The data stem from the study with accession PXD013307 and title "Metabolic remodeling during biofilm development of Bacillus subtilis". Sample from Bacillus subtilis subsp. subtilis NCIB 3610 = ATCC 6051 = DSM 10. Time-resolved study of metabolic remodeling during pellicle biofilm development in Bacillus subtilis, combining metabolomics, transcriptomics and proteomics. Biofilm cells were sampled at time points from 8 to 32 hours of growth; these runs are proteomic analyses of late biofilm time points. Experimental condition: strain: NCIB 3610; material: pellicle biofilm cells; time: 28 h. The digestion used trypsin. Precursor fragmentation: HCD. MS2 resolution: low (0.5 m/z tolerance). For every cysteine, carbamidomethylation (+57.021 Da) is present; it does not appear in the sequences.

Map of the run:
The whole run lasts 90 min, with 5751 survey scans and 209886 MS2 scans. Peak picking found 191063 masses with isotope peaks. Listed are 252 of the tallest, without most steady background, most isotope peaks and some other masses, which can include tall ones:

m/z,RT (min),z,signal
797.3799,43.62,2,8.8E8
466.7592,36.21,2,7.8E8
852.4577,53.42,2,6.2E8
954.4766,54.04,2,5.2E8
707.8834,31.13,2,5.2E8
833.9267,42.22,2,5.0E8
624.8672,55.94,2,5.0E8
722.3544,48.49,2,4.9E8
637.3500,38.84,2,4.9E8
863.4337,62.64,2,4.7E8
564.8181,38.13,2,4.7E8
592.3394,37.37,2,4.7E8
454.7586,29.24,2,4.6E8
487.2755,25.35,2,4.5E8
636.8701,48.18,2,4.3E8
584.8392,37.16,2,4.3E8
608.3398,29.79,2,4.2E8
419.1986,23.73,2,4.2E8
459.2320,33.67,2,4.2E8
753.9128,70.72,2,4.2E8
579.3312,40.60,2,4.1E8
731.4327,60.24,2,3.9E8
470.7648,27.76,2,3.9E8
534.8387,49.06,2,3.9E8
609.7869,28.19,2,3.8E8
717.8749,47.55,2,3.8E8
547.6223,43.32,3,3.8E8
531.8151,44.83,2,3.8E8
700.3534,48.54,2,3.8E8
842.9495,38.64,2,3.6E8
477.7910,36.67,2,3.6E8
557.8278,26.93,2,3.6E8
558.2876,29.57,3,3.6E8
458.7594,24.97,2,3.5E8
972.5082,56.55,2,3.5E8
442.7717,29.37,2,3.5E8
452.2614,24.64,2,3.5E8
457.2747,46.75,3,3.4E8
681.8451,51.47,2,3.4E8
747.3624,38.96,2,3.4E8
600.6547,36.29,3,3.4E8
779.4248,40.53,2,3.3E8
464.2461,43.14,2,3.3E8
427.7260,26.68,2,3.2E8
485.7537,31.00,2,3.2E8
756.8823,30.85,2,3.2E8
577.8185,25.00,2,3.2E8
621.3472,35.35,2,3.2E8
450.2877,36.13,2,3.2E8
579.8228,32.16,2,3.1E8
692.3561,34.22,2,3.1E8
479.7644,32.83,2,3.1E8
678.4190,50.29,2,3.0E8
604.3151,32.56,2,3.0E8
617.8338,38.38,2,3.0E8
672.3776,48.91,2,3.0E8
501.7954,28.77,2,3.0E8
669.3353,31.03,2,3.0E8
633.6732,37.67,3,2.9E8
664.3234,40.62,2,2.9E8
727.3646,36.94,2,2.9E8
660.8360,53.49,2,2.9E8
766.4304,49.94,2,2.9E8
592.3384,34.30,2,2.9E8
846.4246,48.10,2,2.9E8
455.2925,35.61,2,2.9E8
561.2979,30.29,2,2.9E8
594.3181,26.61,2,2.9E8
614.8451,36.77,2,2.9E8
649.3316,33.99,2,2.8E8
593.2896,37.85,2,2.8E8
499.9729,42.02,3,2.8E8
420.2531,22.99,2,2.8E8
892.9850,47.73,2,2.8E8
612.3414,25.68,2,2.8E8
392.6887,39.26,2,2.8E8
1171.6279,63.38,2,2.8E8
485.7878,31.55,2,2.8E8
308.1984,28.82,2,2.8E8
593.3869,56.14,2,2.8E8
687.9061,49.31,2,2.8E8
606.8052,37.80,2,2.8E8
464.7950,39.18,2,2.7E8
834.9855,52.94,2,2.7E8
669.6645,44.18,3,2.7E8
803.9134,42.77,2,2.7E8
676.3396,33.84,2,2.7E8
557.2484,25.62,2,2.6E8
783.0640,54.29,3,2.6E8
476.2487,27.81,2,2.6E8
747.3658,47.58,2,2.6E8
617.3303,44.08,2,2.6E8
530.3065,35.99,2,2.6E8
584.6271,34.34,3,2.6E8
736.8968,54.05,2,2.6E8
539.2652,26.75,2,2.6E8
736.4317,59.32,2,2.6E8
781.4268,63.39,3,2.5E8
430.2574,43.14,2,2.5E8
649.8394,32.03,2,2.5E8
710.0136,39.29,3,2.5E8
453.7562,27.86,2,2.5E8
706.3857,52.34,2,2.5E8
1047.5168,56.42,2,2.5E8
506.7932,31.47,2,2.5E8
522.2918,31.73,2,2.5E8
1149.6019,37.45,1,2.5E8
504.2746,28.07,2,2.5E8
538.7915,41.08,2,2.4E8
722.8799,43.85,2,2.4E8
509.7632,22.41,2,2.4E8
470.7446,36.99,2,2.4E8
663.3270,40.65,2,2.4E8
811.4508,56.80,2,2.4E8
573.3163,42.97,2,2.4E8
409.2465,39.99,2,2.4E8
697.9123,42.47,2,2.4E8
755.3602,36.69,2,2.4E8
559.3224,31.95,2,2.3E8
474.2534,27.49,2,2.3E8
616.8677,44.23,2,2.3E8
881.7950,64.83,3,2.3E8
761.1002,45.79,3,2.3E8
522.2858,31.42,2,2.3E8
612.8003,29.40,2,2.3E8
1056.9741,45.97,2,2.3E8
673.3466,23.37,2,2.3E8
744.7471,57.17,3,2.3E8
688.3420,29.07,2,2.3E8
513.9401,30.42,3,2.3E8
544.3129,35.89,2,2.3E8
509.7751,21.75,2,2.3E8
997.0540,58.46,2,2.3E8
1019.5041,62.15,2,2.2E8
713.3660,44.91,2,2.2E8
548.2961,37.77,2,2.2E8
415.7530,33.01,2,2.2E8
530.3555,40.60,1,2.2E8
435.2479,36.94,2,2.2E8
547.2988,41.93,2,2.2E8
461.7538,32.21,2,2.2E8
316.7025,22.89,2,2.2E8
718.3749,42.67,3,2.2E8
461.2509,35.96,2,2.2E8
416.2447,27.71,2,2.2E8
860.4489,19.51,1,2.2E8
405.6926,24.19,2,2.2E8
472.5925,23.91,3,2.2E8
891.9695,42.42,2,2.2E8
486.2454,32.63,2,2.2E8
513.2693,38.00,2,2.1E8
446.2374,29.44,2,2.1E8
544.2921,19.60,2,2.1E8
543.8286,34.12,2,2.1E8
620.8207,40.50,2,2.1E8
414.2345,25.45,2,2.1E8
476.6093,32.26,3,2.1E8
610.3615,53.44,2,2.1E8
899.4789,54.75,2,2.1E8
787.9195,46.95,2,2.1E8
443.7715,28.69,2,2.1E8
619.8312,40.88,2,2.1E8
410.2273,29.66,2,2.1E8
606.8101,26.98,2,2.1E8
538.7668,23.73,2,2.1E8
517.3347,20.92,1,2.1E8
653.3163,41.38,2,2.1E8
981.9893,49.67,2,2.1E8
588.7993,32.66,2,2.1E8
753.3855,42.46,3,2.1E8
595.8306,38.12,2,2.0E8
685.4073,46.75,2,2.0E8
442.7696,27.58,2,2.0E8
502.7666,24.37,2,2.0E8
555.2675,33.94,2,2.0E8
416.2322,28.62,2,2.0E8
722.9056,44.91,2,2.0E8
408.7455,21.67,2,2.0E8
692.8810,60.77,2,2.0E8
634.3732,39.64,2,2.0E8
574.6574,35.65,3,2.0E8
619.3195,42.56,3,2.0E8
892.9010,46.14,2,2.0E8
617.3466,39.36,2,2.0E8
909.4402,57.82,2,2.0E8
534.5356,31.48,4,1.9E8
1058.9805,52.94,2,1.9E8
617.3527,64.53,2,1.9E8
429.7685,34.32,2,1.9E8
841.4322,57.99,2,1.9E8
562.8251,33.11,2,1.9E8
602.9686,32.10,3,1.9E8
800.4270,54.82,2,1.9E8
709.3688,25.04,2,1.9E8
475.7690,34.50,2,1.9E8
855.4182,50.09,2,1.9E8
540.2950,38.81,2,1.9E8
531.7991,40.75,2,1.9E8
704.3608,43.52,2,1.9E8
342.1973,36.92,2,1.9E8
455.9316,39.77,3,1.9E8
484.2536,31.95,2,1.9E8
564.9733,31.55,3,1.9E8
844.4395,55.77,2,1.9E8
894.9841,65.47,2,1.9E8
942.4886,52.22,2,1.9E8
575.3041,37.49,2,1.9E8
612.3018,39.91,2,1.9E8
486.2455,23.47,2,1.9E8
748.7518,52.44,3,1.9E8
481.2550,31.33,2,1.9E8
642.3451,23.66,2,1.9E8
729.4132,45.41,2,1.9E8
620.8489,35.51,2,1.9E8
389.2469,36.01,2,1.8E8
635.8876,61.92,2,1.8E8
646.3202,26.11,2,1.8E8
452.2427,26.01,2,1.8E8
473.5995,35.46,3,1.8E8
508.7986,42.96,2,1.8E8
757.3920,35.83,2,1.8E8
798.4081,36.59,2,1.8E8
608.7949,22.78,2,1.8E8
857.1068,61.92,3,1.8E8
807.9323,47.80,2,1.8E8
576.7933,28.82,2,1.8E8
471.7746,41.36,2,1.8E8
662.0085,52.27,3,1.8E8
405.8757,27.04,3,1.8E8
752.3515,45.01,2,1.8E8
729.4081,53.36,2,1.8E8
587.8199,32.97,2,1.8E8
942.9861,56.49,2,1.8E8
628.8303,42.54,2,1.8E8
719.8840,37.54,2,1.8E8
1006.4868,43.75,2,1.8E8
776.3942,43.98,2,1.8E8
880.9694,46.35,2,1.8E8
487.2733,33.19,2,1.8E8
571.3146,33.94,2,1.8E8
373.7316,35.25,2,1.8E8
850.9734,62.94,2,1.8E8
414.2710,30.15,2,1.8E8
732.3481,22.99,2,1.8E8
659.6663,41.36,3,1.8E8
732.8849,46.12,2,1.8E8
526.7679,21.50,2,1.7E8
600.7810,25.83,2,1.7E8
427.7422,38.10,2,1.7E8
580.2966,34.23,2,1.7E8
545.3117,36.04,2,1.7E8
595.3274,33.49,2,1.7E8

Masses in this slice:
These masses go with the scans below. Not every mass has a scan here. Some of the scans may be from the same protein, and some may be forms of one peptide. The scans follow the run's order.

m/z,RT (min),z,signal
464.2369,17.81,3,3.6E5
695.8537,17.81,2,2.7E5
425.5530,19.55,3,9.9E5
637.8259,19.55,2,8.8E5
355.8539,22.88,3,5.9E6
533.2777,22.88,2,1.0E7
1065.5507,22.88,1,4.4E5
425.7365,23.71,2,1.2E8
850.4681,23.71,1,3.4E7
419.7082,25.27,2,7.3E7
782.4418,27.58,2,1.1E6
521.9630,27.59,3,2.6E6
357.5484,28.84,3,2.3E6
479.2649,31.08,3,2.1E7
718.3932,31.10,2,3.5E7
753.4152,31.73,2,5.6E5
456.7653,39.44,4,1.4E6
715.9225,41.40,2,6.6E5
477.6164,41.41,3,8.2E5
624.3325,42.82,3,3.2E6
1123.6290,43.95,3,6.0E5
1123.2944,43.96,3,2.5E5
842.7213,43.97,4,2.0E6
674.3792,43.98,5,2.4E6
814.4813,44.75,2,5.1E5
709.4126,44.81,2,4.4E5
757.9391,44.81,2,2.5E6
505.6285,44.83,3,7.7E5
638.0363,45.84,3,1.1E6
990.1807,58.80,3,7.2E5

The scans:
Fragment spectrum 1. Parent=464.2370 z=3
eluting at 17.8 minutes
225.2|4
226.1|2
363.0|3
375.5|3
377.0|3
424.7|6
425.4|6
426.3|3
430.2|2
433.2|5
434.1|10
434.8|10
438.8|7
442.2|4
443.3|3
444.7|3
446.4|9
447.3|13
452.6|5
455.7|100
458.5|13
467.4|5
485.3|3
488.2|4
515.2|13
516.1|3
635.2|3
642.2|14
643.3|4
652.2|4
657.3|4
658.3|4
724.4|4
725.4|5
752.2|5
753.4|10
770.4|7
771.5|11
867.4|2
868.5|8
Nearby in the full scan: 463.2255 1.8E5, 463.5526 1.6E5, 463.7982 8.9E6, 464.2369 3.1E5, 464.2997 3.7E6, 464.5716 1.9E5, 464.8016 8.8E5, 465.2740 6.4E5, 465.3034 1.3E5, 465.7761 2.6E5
Peak annotations: y5 at 515.2, y6 +H at 652.2, b4 at 488.2, b6 +PG at 642.2, b8²⁺ +PH at 438.8, y5 13C at 516.1, b6 13C at 643.3
Candidate sequences:
1. RPYAPGPHGPGQ(deam)R 90%
From: Small ribosomal subunit protein uS4 (rpsD, P21466)

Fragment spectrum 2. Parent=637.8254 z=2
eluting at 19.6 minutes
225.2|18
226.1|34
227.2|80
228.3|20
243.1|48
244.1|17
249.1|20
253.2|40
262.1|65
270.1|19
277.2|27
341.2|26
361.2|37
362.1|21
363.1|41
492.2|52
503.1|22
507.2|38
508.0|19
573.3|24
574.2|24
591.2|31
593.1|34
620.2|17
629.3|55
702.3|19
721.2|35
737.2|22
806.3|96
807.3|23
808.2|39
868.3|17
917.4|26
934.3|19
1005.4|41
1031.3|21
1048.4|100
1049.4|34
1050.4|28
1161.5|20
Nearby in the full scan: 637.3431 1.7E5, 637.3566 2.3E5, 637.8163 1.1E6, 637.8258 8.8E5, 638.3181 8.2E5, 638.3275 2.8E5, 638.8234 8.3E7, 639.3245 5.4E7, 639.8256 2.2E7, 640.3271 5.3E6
Peak annotations: y6 at 737.2, y7 +M at 868.3, y8 +H at 1005.4, y8²⁺ at 503.1, y9 +R at 1161.5, b2 +LR at 270.1, b2-NH3 at 253.2
Candidate sequences:
1. LRHMYGVNER 99%
From: Small ribosomal subunit protein uS4 (rpsD, P21466)

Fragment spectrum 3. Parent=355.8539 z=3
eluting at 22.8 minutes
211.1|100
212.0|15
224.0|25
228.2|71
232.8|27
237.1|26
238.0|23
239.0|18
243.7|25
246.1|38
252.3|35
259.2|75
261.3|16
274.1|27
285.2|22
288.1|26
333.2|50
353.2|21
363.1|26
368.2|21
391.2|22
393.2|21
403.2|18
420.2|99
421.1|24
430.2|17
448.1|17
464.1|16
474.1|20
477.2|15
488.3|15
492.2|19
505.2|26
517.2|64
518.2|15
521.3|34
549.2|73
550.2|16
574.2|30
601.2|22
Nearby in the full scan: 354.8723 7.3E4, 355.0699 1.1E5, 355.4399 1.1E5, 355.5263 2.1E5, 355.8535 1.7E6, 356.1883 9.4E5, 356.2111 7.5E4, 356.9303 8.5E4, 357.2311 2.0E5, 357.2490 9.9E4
Peak annotations: y2 +WK at 333.2, y3 +S at 420.2, y4 +P at 517.2, y4²⁺ at 259.2, y5 +G at 574.2, b2 +AR at 228.2, b3 +Y at 391.2, b4 +T at 492.2, b5 +G at 549.2, a3 at 363.1, y3 13C at 421.1, y4 13C at 518.2, b5 13C at 550.2
Candidate sequences:
1. ARYTGPSWK 99%
From: Small ribosomal subunit protein uS4 (rpsD, P21466)

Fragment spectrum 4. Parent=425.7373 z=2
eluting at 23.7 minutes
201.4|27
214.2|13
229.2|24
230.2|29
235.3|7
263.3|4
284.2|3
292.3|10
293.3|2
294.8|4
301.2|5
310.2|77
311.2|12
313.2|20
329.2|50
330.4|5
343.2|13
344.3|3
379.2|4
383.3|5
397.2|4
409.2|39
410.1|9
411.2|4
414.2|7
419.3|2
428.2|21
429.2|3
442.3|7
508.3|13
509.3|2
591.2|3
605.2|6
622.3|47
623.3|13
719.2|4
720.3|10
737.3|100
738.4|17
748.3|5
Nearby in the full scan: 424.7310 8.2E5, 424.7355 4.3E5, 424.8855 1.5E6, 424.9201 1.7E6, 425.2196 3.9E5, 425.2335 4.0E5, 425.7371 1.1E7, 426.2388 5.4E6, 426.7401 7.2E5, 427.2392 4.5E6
Peak annotations: y2 +YK at 310.2, y3 +V at 409.2, y4 +V at 508.3, y5 +N at 622.3, y6 +D at 737.3, b2 +LD at 229.2, b3 +N at 343.2, b4 +V at 442.3, y2-H2O at 292.3, y5-NH3 at 605.2, y6-NH3 at 720.3, a4 at 414.2, y3 13C at 410.1, y4 13C at 509.3, y5 13C at 623.3, y6 13C at 738.4
Candidate sequences:
1. LDNVVYK 99%
From: Small ribosomal subunit protein uS4 (rpsD, P21466)

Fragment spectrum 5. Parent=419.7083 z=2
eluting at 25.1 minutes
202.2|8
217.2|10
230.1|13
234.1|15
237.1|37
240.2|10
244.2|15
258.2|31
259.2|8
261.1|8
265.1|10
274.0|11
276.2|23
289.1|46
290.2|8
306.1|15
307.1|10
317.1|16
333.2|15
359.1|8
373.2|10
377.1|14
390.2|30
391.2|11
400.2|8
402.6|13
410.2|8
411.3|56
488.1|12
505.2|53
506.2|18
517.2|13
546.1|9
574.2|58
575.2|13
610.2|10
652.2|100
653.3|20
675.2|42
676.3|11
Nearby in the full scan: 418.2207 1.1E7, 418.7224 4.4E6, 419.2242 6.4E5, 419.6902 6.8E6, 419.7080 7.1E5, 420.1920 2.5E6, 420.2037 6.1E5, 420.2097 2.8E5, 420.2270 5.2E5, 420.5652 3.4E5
Relative to scan 3, the neutral mass is about 227.14 Da lighter. Shared peaks include scan 3's y2, y4 and y5. Moved by the same mass: scan 3's b4 to 265.1 (b2 here).
Peak annotations: y2 +WK at 333.2, y4 +PS at 517.2, y5 +G at 574.2, y6 +T at 675.2, b2 +YT at 265.1, b5-H2O at 488.1, a2 at 237.1, y5 13C at 575.2, y6 13C at 676.3
Candidate sequences:
1. YTGPSWK 65%
From: Small ribosomal subunit protein uS4 (rpsD, P21466), if the peptide is right

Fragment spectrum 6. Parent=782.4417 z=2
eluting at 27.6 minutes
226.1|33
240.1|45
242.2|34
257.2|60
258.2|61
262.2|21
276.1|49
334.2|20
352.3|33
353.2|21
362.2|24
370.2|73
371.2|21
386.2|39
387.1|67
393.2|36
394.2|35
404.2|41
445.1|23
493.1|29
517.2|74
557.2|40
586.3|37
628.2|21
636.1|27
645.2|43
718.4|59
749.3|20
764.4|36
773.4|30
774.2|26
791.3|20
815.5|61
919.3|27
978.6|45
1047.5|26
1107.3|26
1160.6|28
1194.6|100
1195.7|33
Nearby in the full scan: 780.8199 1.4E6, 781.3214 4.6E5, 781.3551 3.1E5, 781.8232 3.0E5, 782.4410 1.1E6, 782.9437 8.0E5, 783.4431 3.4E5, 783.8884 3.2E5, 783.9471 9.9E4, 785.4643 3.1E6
Peak annotations: y2 +EK at 276.1, y3 +Q at 404.2, y4 +L at 517.2, y7 +GLQ at 815.5, y8 +Y at 978.6, y9 +E at 1107.3, y10 +S at 1194.6, y12²⁺ +KL at 718.4, b2 +KK at 257.2, b3 +L at 370.2, b5 +SE at 586.3, b6 +Y at 749.3, b8 +GL at 919.3, b9 +Q at 1047.5, b10 +L at 1160.6, y3-NH3 at 387.1, y5-NH3 at 628.2, b2-NH3 at 240.1, b3-H2O at 352.3, p-H2O²⁺ at 773.4, b3 13C at 371.2, y10 13C at 1195.7
Candidate sequences:
1. KKLSEYGLQLQEK 99%
From: Small ribosomal subunit protein uS4 (rpsD, P21466)

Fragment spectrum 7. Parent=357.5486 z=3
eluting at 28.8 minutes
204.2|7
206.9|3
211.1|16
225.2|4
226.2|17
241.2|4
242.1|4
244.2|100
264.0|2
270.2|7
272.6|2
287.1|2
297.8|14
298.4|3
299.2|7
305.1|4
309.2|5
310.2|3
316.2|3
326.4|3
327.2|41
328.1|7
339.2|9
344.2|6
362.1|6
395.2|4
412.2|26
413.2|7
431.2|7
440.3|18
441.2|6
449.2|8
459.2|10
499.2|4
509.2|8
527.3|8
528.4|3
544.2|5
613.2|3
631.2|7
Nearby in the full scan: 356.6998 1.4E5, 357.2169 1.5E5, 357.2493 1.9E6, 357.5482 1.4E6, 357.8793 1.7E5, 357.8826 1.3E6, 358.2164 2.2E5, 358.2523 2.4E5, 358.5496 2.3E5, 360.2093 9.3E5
Peak annotations: no ion series assigned
Candidate sequences: not identified

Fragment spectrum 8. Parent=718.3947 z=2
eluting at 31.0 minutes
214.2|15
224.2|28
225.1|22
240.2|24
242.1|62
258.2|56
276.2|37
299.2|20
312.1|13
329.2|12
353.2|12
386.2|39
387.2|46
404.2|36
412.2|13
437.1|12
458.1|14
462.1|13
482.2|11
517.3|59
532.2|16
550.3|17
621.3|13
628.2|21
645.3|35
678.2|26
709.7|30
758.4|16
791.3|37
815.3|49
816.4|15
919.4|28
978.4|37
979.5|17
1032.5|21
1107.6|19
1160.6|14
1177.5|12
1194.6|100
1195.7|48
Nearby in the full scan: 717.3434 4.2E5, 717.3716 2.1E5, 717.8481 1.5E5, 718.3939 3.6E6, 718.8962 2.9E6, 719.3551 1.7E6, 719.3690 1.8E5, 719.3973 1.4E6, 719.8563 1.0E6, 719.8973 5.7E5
Relative to scan 6, this peptide measures about 128.09 Da lighter. Shared peaks include scan 6's y2, y3, y4, y7, y8, y9 and y10. Moved by the same mass: that scan's b3 to 242.1 (b2 here), b5 to 458.1 (b4 here), b6 to 621.3 (b5 here), b8 to 791.3 (b7 here), b9 to 919.4 (b8 here).
Peak annotations: y2 +EK at 276.2, y3 +Q at 404.2, y4 +L at 517.3, y5 +Q at 645.3, y6 +L at 758.4, y7 +G at 815.3, y8 +Y at 978.4, y9 +E at 1107.6, y10 +S at 1194.6, b2 +KL at 242.1, b3 +S at 329.2, b4 +E at 458.1, b5 +Y at 621.3, b6 +G at 678.2, b7 +L at 791.3, b8 +Q at 919.4, b9 +L at 1032.5, b10 +Q at 1160.6, y3-H2O at 386.2, y5-NH3 at 628.2, y10-NH3 at 1177.5, b2-H2O at 224.2, b3-NH3 at 312.1, a2 at 214.2, y7 13C at 816.4, y8 13C at 979.5, y10 13C at 1195.7
Candidate sequences:
1. KLSEYGLQLQEK 99%
From: Small ribosomal subunit protein uS4 (rpsD, P21466)

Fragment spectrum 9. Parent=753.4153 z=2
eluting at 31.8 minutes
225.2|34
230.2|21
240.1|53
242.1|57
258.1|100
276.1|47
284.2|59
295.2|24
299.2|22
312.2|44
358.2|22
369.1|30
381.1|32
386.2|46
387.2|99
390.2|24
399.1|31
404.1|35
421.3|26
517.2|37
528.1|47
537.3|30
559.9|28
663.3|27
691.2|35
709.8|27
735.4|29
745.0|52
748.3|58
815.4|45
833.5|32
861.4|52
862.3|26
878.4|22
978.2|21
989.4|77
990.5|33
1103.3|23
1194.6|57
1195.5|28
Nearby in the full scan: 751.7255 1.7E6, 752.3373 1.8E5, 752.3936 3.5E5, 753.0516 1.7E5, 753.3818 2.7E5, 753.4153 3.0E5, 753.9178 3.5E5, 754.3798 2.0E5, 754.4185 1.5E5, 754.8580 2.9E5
Compared with scan 8, this peptide measures about 70.04 Da heavier. The peaks in common include that scan's y2, y3, y4, y7 and y10. Moved by the same mass: that scan's b2 to 312.2, b3 to 399.1, b4 to 528.1, b5 to 691.2, b6 to 748.3.
Peak annotations: y2 +EK at 276.1, y3 +Q at 404.1, y4 +L at 517.2, y7 +GLQ at 815.4, y10 +SEY at 1194.6, b2 +K(but)L at 312.2, b3 +S at 399.1, b4 +E at 528.1, b5 +Y at 691.2, b6 +G at 748.3, b7 +L at 861.4, b8 +Q at 989.4, b2-NH3 at 295.2, b3-H2O at 381.1, a2 at 284.2, a5 at 663.3, b7 13C at 862.3, b8 13C at 990.5, y10 13C at 1195.5
Candidate sequences:
1. K(but)LSEYGLQLQEK 90%
From: Small ribosomal subunit protein uS4 (rpsD, P21466)

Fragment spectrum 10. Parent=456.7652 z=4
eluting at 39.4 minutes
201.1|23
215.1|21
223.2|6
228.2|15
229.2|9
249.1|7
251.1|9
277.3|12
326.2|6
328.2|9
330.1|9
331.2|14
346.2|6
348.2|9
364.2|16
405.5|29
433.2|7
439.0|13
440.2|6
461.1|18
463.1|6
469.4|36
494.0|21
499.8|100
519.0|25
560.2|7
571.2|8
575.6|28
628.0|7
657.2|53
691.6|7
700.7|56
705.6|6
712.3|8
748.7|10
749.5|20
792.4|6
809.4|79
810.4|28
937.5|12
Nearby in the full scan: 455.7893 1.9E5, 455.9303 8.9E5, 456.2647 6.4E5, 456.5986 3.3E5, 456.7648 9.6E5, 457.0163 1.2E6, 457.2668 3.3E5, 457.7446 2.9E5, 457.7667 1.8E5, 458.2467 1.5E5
Peak annotations: y3 +GVR at 331.2, y7 at 712.3, y8 +P at 809.4, y8²⁺ at 405.5, y9 +K at 937.5, y9²⁺ at 469.4, y10²⁺ +V at 519.0, y10³⁺ at 346.2, y11²⁺ +L at 575.6, y12²⁺ +Y at 657.2, y13²⁺ +S at 700.7, b2 +VD at 215.1, b3 +I at 328.2, y8-NH3 at 792.4, y8 13C at 810.4
Candidate sequences:
1. VDIPSYLVKPGQT(-h2o)IGVR 85%
From: Small ribosomal subunit protein uS4 (rpsD, P21466)

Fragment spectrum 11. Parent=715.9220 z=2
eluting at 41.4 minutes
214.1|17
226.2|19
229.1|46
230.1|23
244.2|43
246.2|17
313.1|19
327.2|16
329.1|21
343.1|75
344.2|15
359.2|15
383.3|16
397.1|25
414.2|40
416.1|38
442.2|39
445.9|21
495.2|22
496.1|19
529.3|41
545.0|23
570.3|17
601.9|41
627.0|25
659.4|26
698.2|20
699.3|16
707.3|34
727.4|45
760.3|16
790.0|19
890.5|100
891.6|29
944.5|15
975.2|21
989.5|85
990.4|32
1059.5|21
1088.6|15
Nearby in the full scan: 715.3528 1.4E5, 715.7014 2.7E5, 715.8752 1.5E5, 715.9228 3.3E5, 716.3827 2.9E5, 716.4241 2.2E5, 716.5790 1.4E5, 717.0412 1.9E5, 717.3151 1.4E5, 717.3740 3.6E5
Relative to scan 4, the neutral mass is about 580.37 Da heavier. The peaks in common include that scan's b2, b3 and b4. Moved by the same mass: scan 4's y2 to 890.5 (y7 here), y3 to 989.5 (y8 here), y4 to 1088.6 (y9 here).
Peak annotations: y2 +AR at 246.2, y3 +L at 359.2, y4 +G at 416.1, y5 +L at 529.3, y6 +K(but) at 727.4, y7 +Y at 890.5, y7²⁺ at 445.9, y8 +V at 989.5, y8²⁺ at 495.2, y9 +V at 1088.6, y9²⁺ at 545.0, y10²⁺ +N at 601.9, y11²⁺ +D at 659.4, b2 +LD at 229.1, b3 +N at 343.1, b4 +V at 442.2, a4 at 414.2, p-H2O²⁺ at 707.3, y7 13C at 891.6, y8 13C at 990.4
Candidate sequences:
1. LDNVVYK(but)LGLAR 85%
From: Small ribosomal subunit protein uS4 (rpsD, P21466)

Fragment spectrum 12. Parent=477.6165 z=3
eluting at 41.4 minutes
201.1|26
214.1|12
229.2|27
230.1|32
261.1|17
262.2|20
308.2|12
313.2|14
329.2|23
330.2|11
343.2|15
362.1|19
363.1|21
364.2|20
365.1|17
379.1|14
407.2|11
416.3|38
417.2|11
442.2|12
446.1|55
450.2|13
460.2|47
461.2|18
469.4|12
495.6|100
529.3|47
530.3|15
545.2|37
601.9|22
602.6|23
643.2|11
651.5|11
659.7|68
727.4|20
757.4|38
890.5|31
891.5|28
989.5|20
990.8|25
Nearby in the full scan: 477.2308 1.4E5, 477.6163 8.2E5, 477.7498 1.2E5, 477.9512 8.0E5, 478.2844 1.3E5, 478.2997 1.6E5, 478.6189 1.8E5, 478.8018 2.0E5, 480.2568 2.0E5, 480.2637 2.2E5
Same neutral mass as scan 11, in a different charge state and at about the same time. The peaks in common include scan 11's y6, y7, y7²⁺, y8, y8²⁺, y9²⁺, y10²⁺ and y11²⁺.
Peak annotations: y4 at 416.3, y5 +L at 529.3, y6 +K(but) at 727.4, y7 +Y at 890.5, y7²⁺ at 446.1, y8 +V at 989.5, y8²⁺ at 495.6, y9²⁺ +V at 545.2, y10²⁺ +N at 601.9, y11²⁺ +D at 659.7, b2 +LD at 229.2, b3 +N at 343.2, b4 +V at 442.2, a2 at 201.1, y4 13C at 417.2, y5 13C at 530.3
Candidate sequences:
1. LDNVVYK(but)LGLAR 80%
From: Small ribosomal subunit protein uS4 (rpsD, P21466), if the peptide is right

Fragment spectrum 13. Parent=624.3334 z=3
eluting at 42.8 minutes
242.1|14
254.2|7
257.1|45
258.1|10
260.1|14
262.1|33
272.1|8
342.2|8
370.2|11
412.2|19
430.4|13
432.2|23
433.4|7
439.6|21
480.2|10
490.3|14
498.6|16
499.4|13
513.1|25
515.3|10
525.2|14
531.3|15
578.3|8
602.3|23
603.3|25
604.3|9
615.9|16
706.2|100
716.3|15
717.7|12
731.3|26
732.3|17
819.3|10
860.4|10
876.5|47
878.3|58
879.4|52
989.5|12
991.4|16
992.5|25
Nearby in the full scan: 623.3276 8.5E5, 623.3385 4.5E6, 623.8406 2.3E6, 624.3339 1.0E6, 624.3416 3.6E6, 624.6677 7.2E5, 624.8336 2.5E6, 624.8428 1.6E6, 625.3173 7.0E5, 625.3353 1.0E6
Peak annotations: no ion series assigned
Candidate sequences: no confident match

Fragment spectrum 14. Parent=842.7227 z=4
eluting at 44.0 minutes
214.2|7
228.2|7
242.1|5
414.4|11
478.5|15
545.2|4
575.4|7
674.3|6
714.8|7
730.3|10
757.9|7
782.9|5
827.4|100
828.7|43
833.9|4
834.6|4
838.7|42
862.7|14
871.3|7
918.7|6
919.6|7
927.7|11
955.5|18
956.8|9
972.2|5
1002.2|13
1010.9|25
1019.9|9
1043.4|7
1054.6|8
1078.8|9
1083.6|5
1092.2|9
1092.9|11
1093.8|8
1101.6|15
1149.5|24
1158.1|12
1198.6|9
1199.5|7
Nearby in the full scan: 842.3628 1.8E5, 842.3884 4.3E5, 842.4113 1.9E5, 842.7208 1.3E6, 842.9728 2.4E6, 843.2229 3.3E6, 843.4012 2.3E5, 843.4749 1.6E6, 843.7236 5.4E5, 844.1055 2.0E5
Peak annotations: y5 at 545.2, y7 +GQ at 730.3, y8 +P at 827.4, y8²⁺ at 414.4, y9 +K at 955.5, y9²⁺ at 478.5, y10 +V at 1054.6, y14²⁺ at 757.9, y20³⁺ at 714.8, b2 +QL at 242.1, b17²⁺ at 927.7, b19²⁺ +PS at 1019.9, b21²⁺ +YL at 1158.1, b20-H2O²⁺ at 1092.2, a2 at 214.2, a10 at 1083.6, b19-NH3²⁺ or b19-H2O²⁺ at 1010.9
Candidate sequences:
1. QLVNHGHILVDGSRVDIPSYLVKPGQTIGVR 90%
From: Small ribosomal subunit protein uS4 (rpsD, P21466)

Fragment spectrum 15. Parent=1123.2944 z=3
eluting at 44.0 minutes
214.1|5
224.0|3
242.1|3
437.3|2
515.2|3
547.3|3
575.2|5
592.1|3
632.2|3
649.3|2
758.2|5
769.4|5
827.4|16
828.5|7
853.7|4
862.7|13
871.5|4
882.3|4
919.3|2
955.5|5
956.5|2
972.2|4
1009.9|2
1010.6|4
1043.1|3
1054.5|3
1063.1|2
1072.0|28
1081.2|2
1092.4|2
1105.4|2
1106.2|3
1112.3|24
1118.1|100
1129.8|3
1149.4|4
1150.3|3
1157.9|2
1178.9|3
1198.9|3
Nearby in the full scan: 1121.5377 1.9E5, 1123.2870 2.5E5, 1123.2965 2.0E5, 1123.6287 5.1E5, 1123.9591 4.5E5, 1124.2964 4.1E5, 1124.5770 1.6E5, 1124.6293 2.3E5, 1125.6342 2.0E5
Same neutral mass as scan 14, at another charge and at about the same time. The peaks in common include that scan's b2, y8, y9 and y10.
Peak annotations: y8 at 827.4, y9 +K at 955.5, y10 +V at 1054.5, y20²⁺ at 1072.0, y22²⁺ +VD at 1178.9, b2 +QL at 242.1, b5 +VNH at 592.1, b6 +G at 649.3, b2-H2O at 224.0, b6-NH3 at 632.2, b7-NH3 at 769.4, b8-NH3 at 882.3, a2 at 214.1, b16-NH3²⁺ or y16-H2O²⁺ at 862.7, p-NH3³⁺ at 1118.1, y8 13C at 828.5, y9 13C at 956.5
Candidate sequences:
1. QLVNHGHILVDGSRVDIPSYLVKPGQTIGVR 90%
From: Small ribosomal subunit protein uS4 (rpsD, P21466)

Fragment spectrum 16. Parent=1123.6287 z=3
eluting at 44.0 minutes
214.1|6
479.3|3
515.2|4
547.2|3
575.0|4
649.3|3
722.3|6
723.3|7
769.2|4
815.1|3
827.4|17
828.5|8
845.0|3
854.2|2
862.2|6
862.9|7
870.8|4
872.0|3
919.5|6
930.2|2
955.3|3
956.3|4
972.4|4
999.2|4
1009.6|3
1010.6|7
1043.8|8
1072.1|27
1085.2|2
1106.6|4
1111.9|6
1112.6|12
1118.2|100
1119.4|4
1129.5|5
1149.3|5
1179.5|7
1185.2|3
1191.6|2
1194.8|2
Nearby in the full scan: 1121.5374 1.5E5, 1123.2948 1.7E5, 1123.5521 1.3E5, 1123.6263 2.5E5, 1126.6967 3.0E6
Peak annotations: y8 at 827.4, y20²⁺ at 1072.1, b6 at 649.3, a2 at 214.1, y8 13C at 828.5
Candidate sequences:
1. QLVNHGHILVDGSRVDIPSYLVKPGQTIGVR picked at isotope +1 20%
2. QLVNHGHILVDGSRVDIPSYLVKPGQ(deam)TIGVR 15%
From: Small ribosomal subunit protein uS4 (rpsD, P21466), if the peptide is right

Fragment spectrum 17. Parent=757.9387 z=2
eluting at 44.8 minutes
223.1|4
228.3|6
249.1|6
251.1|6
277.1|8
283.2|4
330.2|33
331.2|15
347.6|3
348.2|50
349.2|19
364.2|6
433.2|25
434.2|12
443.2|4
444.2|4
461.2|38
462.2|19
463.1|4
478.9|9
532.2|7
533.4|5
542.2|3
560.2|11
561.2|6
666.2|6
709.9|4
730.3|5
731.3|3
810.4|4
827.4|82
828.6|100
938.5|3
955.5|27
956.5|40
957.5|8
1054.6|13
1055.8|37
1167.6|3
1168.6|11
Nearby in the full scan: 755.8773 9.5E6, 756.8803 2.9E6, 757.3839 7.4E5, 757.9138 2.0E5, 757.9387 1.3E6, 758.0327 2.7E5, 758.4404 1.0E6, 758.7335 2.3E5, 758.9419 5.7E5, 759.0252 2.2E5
Compared with scan 15, this peptide measures about 1853.00 Da lighter. Shared peaks include scan 15's y8, y9 and y10.
Peak annotations: y7 at 730.3, y8 +P at 827.4, y9 +K at 955.5, y10 +V at 1054.6, y12²⁺ +YL at 666.2, b3 +PSY at 348.2, b4 +L at 461.2, b5 +V at 560.2, y8-NH3 at 810.4, y9-NH3 at 938.5, b3-H2O at 330.2, b4-H2O at 443.2, b5-H2O at 542.2, a4 at 433.2, a5 at 532.2
Candidate sequences:
1. PSYLVKPGQTIGVR 99%
From: Small ribosomal subunit protein uS4 (rpsD, P21466)

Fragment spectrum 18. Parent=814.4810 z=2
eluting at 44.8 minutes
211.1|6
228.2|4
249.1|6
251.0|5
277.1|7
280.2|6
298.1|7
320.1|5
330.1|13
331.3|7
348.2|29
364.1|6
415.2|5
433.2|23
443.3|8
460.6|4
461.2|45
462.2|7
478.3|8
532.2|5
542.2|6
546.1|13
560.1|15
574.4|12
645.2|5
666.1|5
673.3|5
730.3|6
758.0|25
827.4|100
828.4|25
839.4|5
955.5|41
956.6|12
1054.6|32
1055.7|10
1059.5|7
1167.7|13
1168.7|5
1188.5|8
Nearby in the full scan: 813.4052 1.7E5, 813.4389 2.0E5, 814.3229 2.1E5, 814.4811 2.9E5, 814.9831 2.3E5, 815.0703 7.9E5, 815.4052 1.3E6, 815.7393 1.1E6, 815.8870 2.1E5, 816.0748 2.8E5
Compared with scan 17, this peptide measures about 113.08 Da heavier. Shared peaks include scan 17's y7, y8, y9, y10 and y12²⁺. Shifted by that mass: scan 17's b3 to 461.2 (b4 here), b4 to 574.4 (b5 here).
Peak annotations: y7 at 730.3, y8 +P at 827.4, y9 +K at 955.5, y10 +V at 1054.6, y11 +L at 1167.7, y12²⁺ +Y at 666.1, y14²⁺ +PS at 758.0, b2 +IP at 211.1, b3 +S at 298.1, b4 +Y at 461.2, b5 +L at 574.4, b3-H2O at 280.2, b4-H2O at 443.3, a4 at 433.2, a6 at 645.2, y9²⁺ or b9²⁺ at 478.3, b4 13C at 462.2, y8 13C at 828.4, y9 13C at 956.6, y10 13C at 1055.7, y11 13C at 1168.7
Candidate sequences:
1. IPSYLVKPGQTIGVR 99%
From: Small ribosomal subunit protein uS4 (rpsD, P21466)

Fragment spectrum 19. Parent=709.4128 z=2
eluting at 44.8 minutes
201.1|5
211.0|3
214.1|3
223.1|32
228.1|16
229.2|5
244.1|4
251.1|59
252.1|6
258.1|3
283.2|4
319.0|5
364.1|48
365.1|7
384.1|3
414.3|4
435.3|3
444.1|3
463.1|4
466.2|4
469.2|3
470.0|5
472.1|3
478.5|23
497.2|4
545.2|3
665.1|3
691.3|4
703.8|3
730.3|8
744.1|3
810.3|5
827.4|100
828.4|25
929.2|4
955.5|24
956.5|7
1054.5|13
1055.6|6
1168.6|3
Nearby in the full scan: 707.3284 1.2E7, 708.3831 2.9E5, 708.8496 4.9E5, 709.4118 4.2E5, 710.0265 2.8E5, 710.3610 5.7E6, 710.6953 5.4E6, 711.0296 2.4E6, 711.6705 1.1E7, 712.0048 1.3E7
Against scan 17, this peptide measures about 97.05 Da lighter. The two peak together, so the shorter may have broken off the longer in the ion source. Recurring here: that scan's y7, y8, y9 and y10. Shifted by that mass: that scan's b3 to 251.1 (b2 here), b4 to 364.1 (b3 here), b5 to 463.1 (b4 here).
Peak annotations: y4 at 444.1, y5 +T at 545.2, y7 +GQ at 730.3, y8 +P at 827.4, y8²⁺ at 414.3, y9 +K at 955.5, y9²⁺ at 478.5, y10 +V at 1054.5, b2 +SY at 251.1, b3 +L at 364.1, b4 +V at 463.1, y8-NH3 at 810.3, y9-H2O²⁺ at 469.2, a2 at 223.1, a4 at 435.3, b3 13C at 365.1, y8 13C at 828.4, y10 13C at 1055.6
Candidate sequences:
1. SYLVKPGQTIGVR 99%
From: Small ribosomal subunit protein uS4 (rpsD, P21466)

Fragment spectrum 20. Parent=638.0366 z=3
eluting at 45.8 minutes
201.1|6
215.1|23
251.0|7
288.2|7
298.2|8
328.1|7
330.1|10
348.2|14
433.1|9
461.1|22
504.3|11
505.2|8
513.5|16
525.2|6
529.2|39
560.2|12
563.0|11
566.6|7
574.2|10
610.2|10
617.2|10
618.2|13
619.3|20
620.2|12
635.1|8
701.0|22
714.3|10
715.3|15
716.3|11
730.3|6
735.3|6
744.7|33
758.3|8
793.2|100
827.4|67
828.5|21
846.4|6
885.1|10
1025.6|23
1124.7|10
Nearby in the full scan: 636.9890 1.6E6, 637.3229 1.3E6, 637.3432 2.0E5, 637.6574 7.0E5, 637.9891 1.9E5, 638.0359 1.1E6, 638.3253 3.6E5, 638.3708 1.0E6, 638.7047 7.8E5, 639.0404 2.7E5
Relative to scan 10, this peptide measures about 88.06 Da heavier. Shared peaks include that scan's b2 and b3. Shifted by that mass, divided by the ion's charge: scan 10's y9 to 1025.6, y9²⁺ to 513.5, y10²⁺ to 563.0, y11²⁺ to 619.3, y12²⁺ to 701.0.
Peak annotations: y7 at 730.3, y8 +P at 827.4, y9 +K(but) at 1025.6, y9²⁺ at 513.5, y10 +V at 1124.7, y10²⁺ at 563.0, y11²⁺ +L at 619.3, y12²⁺ +Y at 701.0, y13²⁺ +S at 744.7, y14²⁺ +P at 793.2, y14³⁺ at 529.2, b2 +VD at 215.1, b3 +I at 328.1, y9-H2O²⁺ at 504.3, y8 13C at 828.5
Candidate sequences:
1. VDIPSYLVK(but)PGQTIGVR 85%
From: Small ribosomal subunit protein uS4 (rpsD, P21466)

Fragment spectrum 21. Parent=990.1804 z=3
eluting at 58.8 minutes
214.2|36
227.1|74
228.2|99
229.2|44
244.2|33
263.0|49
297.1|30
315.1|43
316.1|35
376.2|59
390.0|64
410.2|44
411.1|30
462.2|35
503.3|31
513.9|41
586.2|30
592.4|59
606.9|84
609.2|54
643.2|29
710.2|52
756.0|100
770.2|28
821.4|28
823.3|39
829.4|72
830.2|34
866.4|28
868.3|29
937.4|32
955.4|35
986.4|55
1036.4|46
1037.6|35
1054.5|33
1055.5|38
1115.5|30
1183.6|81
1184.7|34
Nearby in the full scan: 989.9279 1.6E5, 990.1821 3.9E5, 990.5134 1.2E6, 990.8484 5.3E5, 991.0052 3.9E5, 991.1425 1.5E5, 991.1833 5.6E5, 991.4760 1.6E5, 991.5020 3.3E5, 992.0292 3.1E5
Peak annotations: no ion series assigned
Candidate sequences: unknown

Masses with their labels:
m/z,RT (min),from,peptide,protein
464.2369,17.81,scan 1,RPYAPGPHGPGQ(deam)R,rpsD
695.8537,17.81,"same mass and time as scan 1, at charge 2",RPYAPGPHGPGQ(deam)R,rpsD
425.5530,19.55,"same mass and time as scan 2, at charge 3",LRHMYGVNER,rpsD
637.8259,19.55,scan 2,LRHMYGVNER,rpsD
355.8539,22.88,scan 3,ARYTGPSWK,rpsD
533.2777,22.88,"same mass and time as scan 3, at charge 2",ARYTGPSWK,rpsD
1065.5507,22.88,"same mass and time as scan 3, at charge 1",ARYTGPSWK,rpsD
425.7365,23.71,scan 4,LDNVVYK,rpsD
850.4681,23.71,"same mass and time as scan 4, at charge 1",LDNVVYK,rpsD
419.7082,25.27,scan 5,YTGPSWK (uncertain),"rpsD, if the peptide is right"
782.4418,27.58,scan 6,KKLSEYGLQLQEK,rpsD
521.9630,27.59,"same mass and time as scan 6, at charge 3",KKLSEYGLQLQEK,rpsD
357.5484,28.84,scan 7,not assigned,-
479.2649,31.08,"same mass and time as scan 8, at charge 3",KLSEYGLQLQEK,rpsD
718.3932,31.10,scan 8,KLSEYGLQLQEK,rpsD
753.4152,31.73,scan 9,K(but)LSEYGLQLQEK,rpsD
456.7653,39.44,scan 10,VDIPSYLVKPGQT(-h2o)IGVR,rpsD
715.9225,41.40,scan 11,LDNVVYK(but)LGLAR,rpsD
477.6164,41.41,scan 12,LDNVVYK(but)LGLAR (uncertain),"rpsD, if the peptide is right"
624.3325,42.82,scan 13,not assigned,-
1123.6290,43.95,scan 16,QLVNHGHILVDGSRVDIPSYLVKPGQTIGVR picked at isotope +1 (only a guess),"rpsD, if the peptide is right"
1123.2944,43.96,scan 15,QLVNHGHILVDGSRVDIPSYLVKPGQTIGVR,rpsD
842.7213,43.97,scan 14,QLVNHGHILVDGSRVDIPSYLVKPGQTIGVR,rpsD
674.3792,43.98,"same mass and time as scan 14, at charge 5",QLVNHGHILVDGSRVDIPSYLVKPGQTIGVR,rpsD
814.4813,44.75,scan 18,IPSYLVKPGQTIGVR,rpsD
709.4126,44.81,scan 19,SYLVKPGQTIGVR,rpsD
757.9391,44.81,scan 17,PSYLVKPGQTIGVR,rpsD
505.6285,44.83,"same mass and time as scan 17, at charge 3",PSYLVKPGQTIGVR,rpsD
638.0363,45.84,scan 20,VDIPSYLVK(but)PGQTIGVR,rpsD
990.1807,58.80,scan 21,not assigned,-

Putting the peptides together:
- Scans 1, 2, 3, 4, 6, 8, 9, 10, 11, 14, 15, 17, 18, 19 and 20: 12 peptides of Small ribosomal subunit protein uS4 (rpsD, P21466). These scans cover residues 2-10, 29-54, 57-66, 94-105 and 112-142 of its 200 residues. Scans 5, 12 and 16 may belong here too.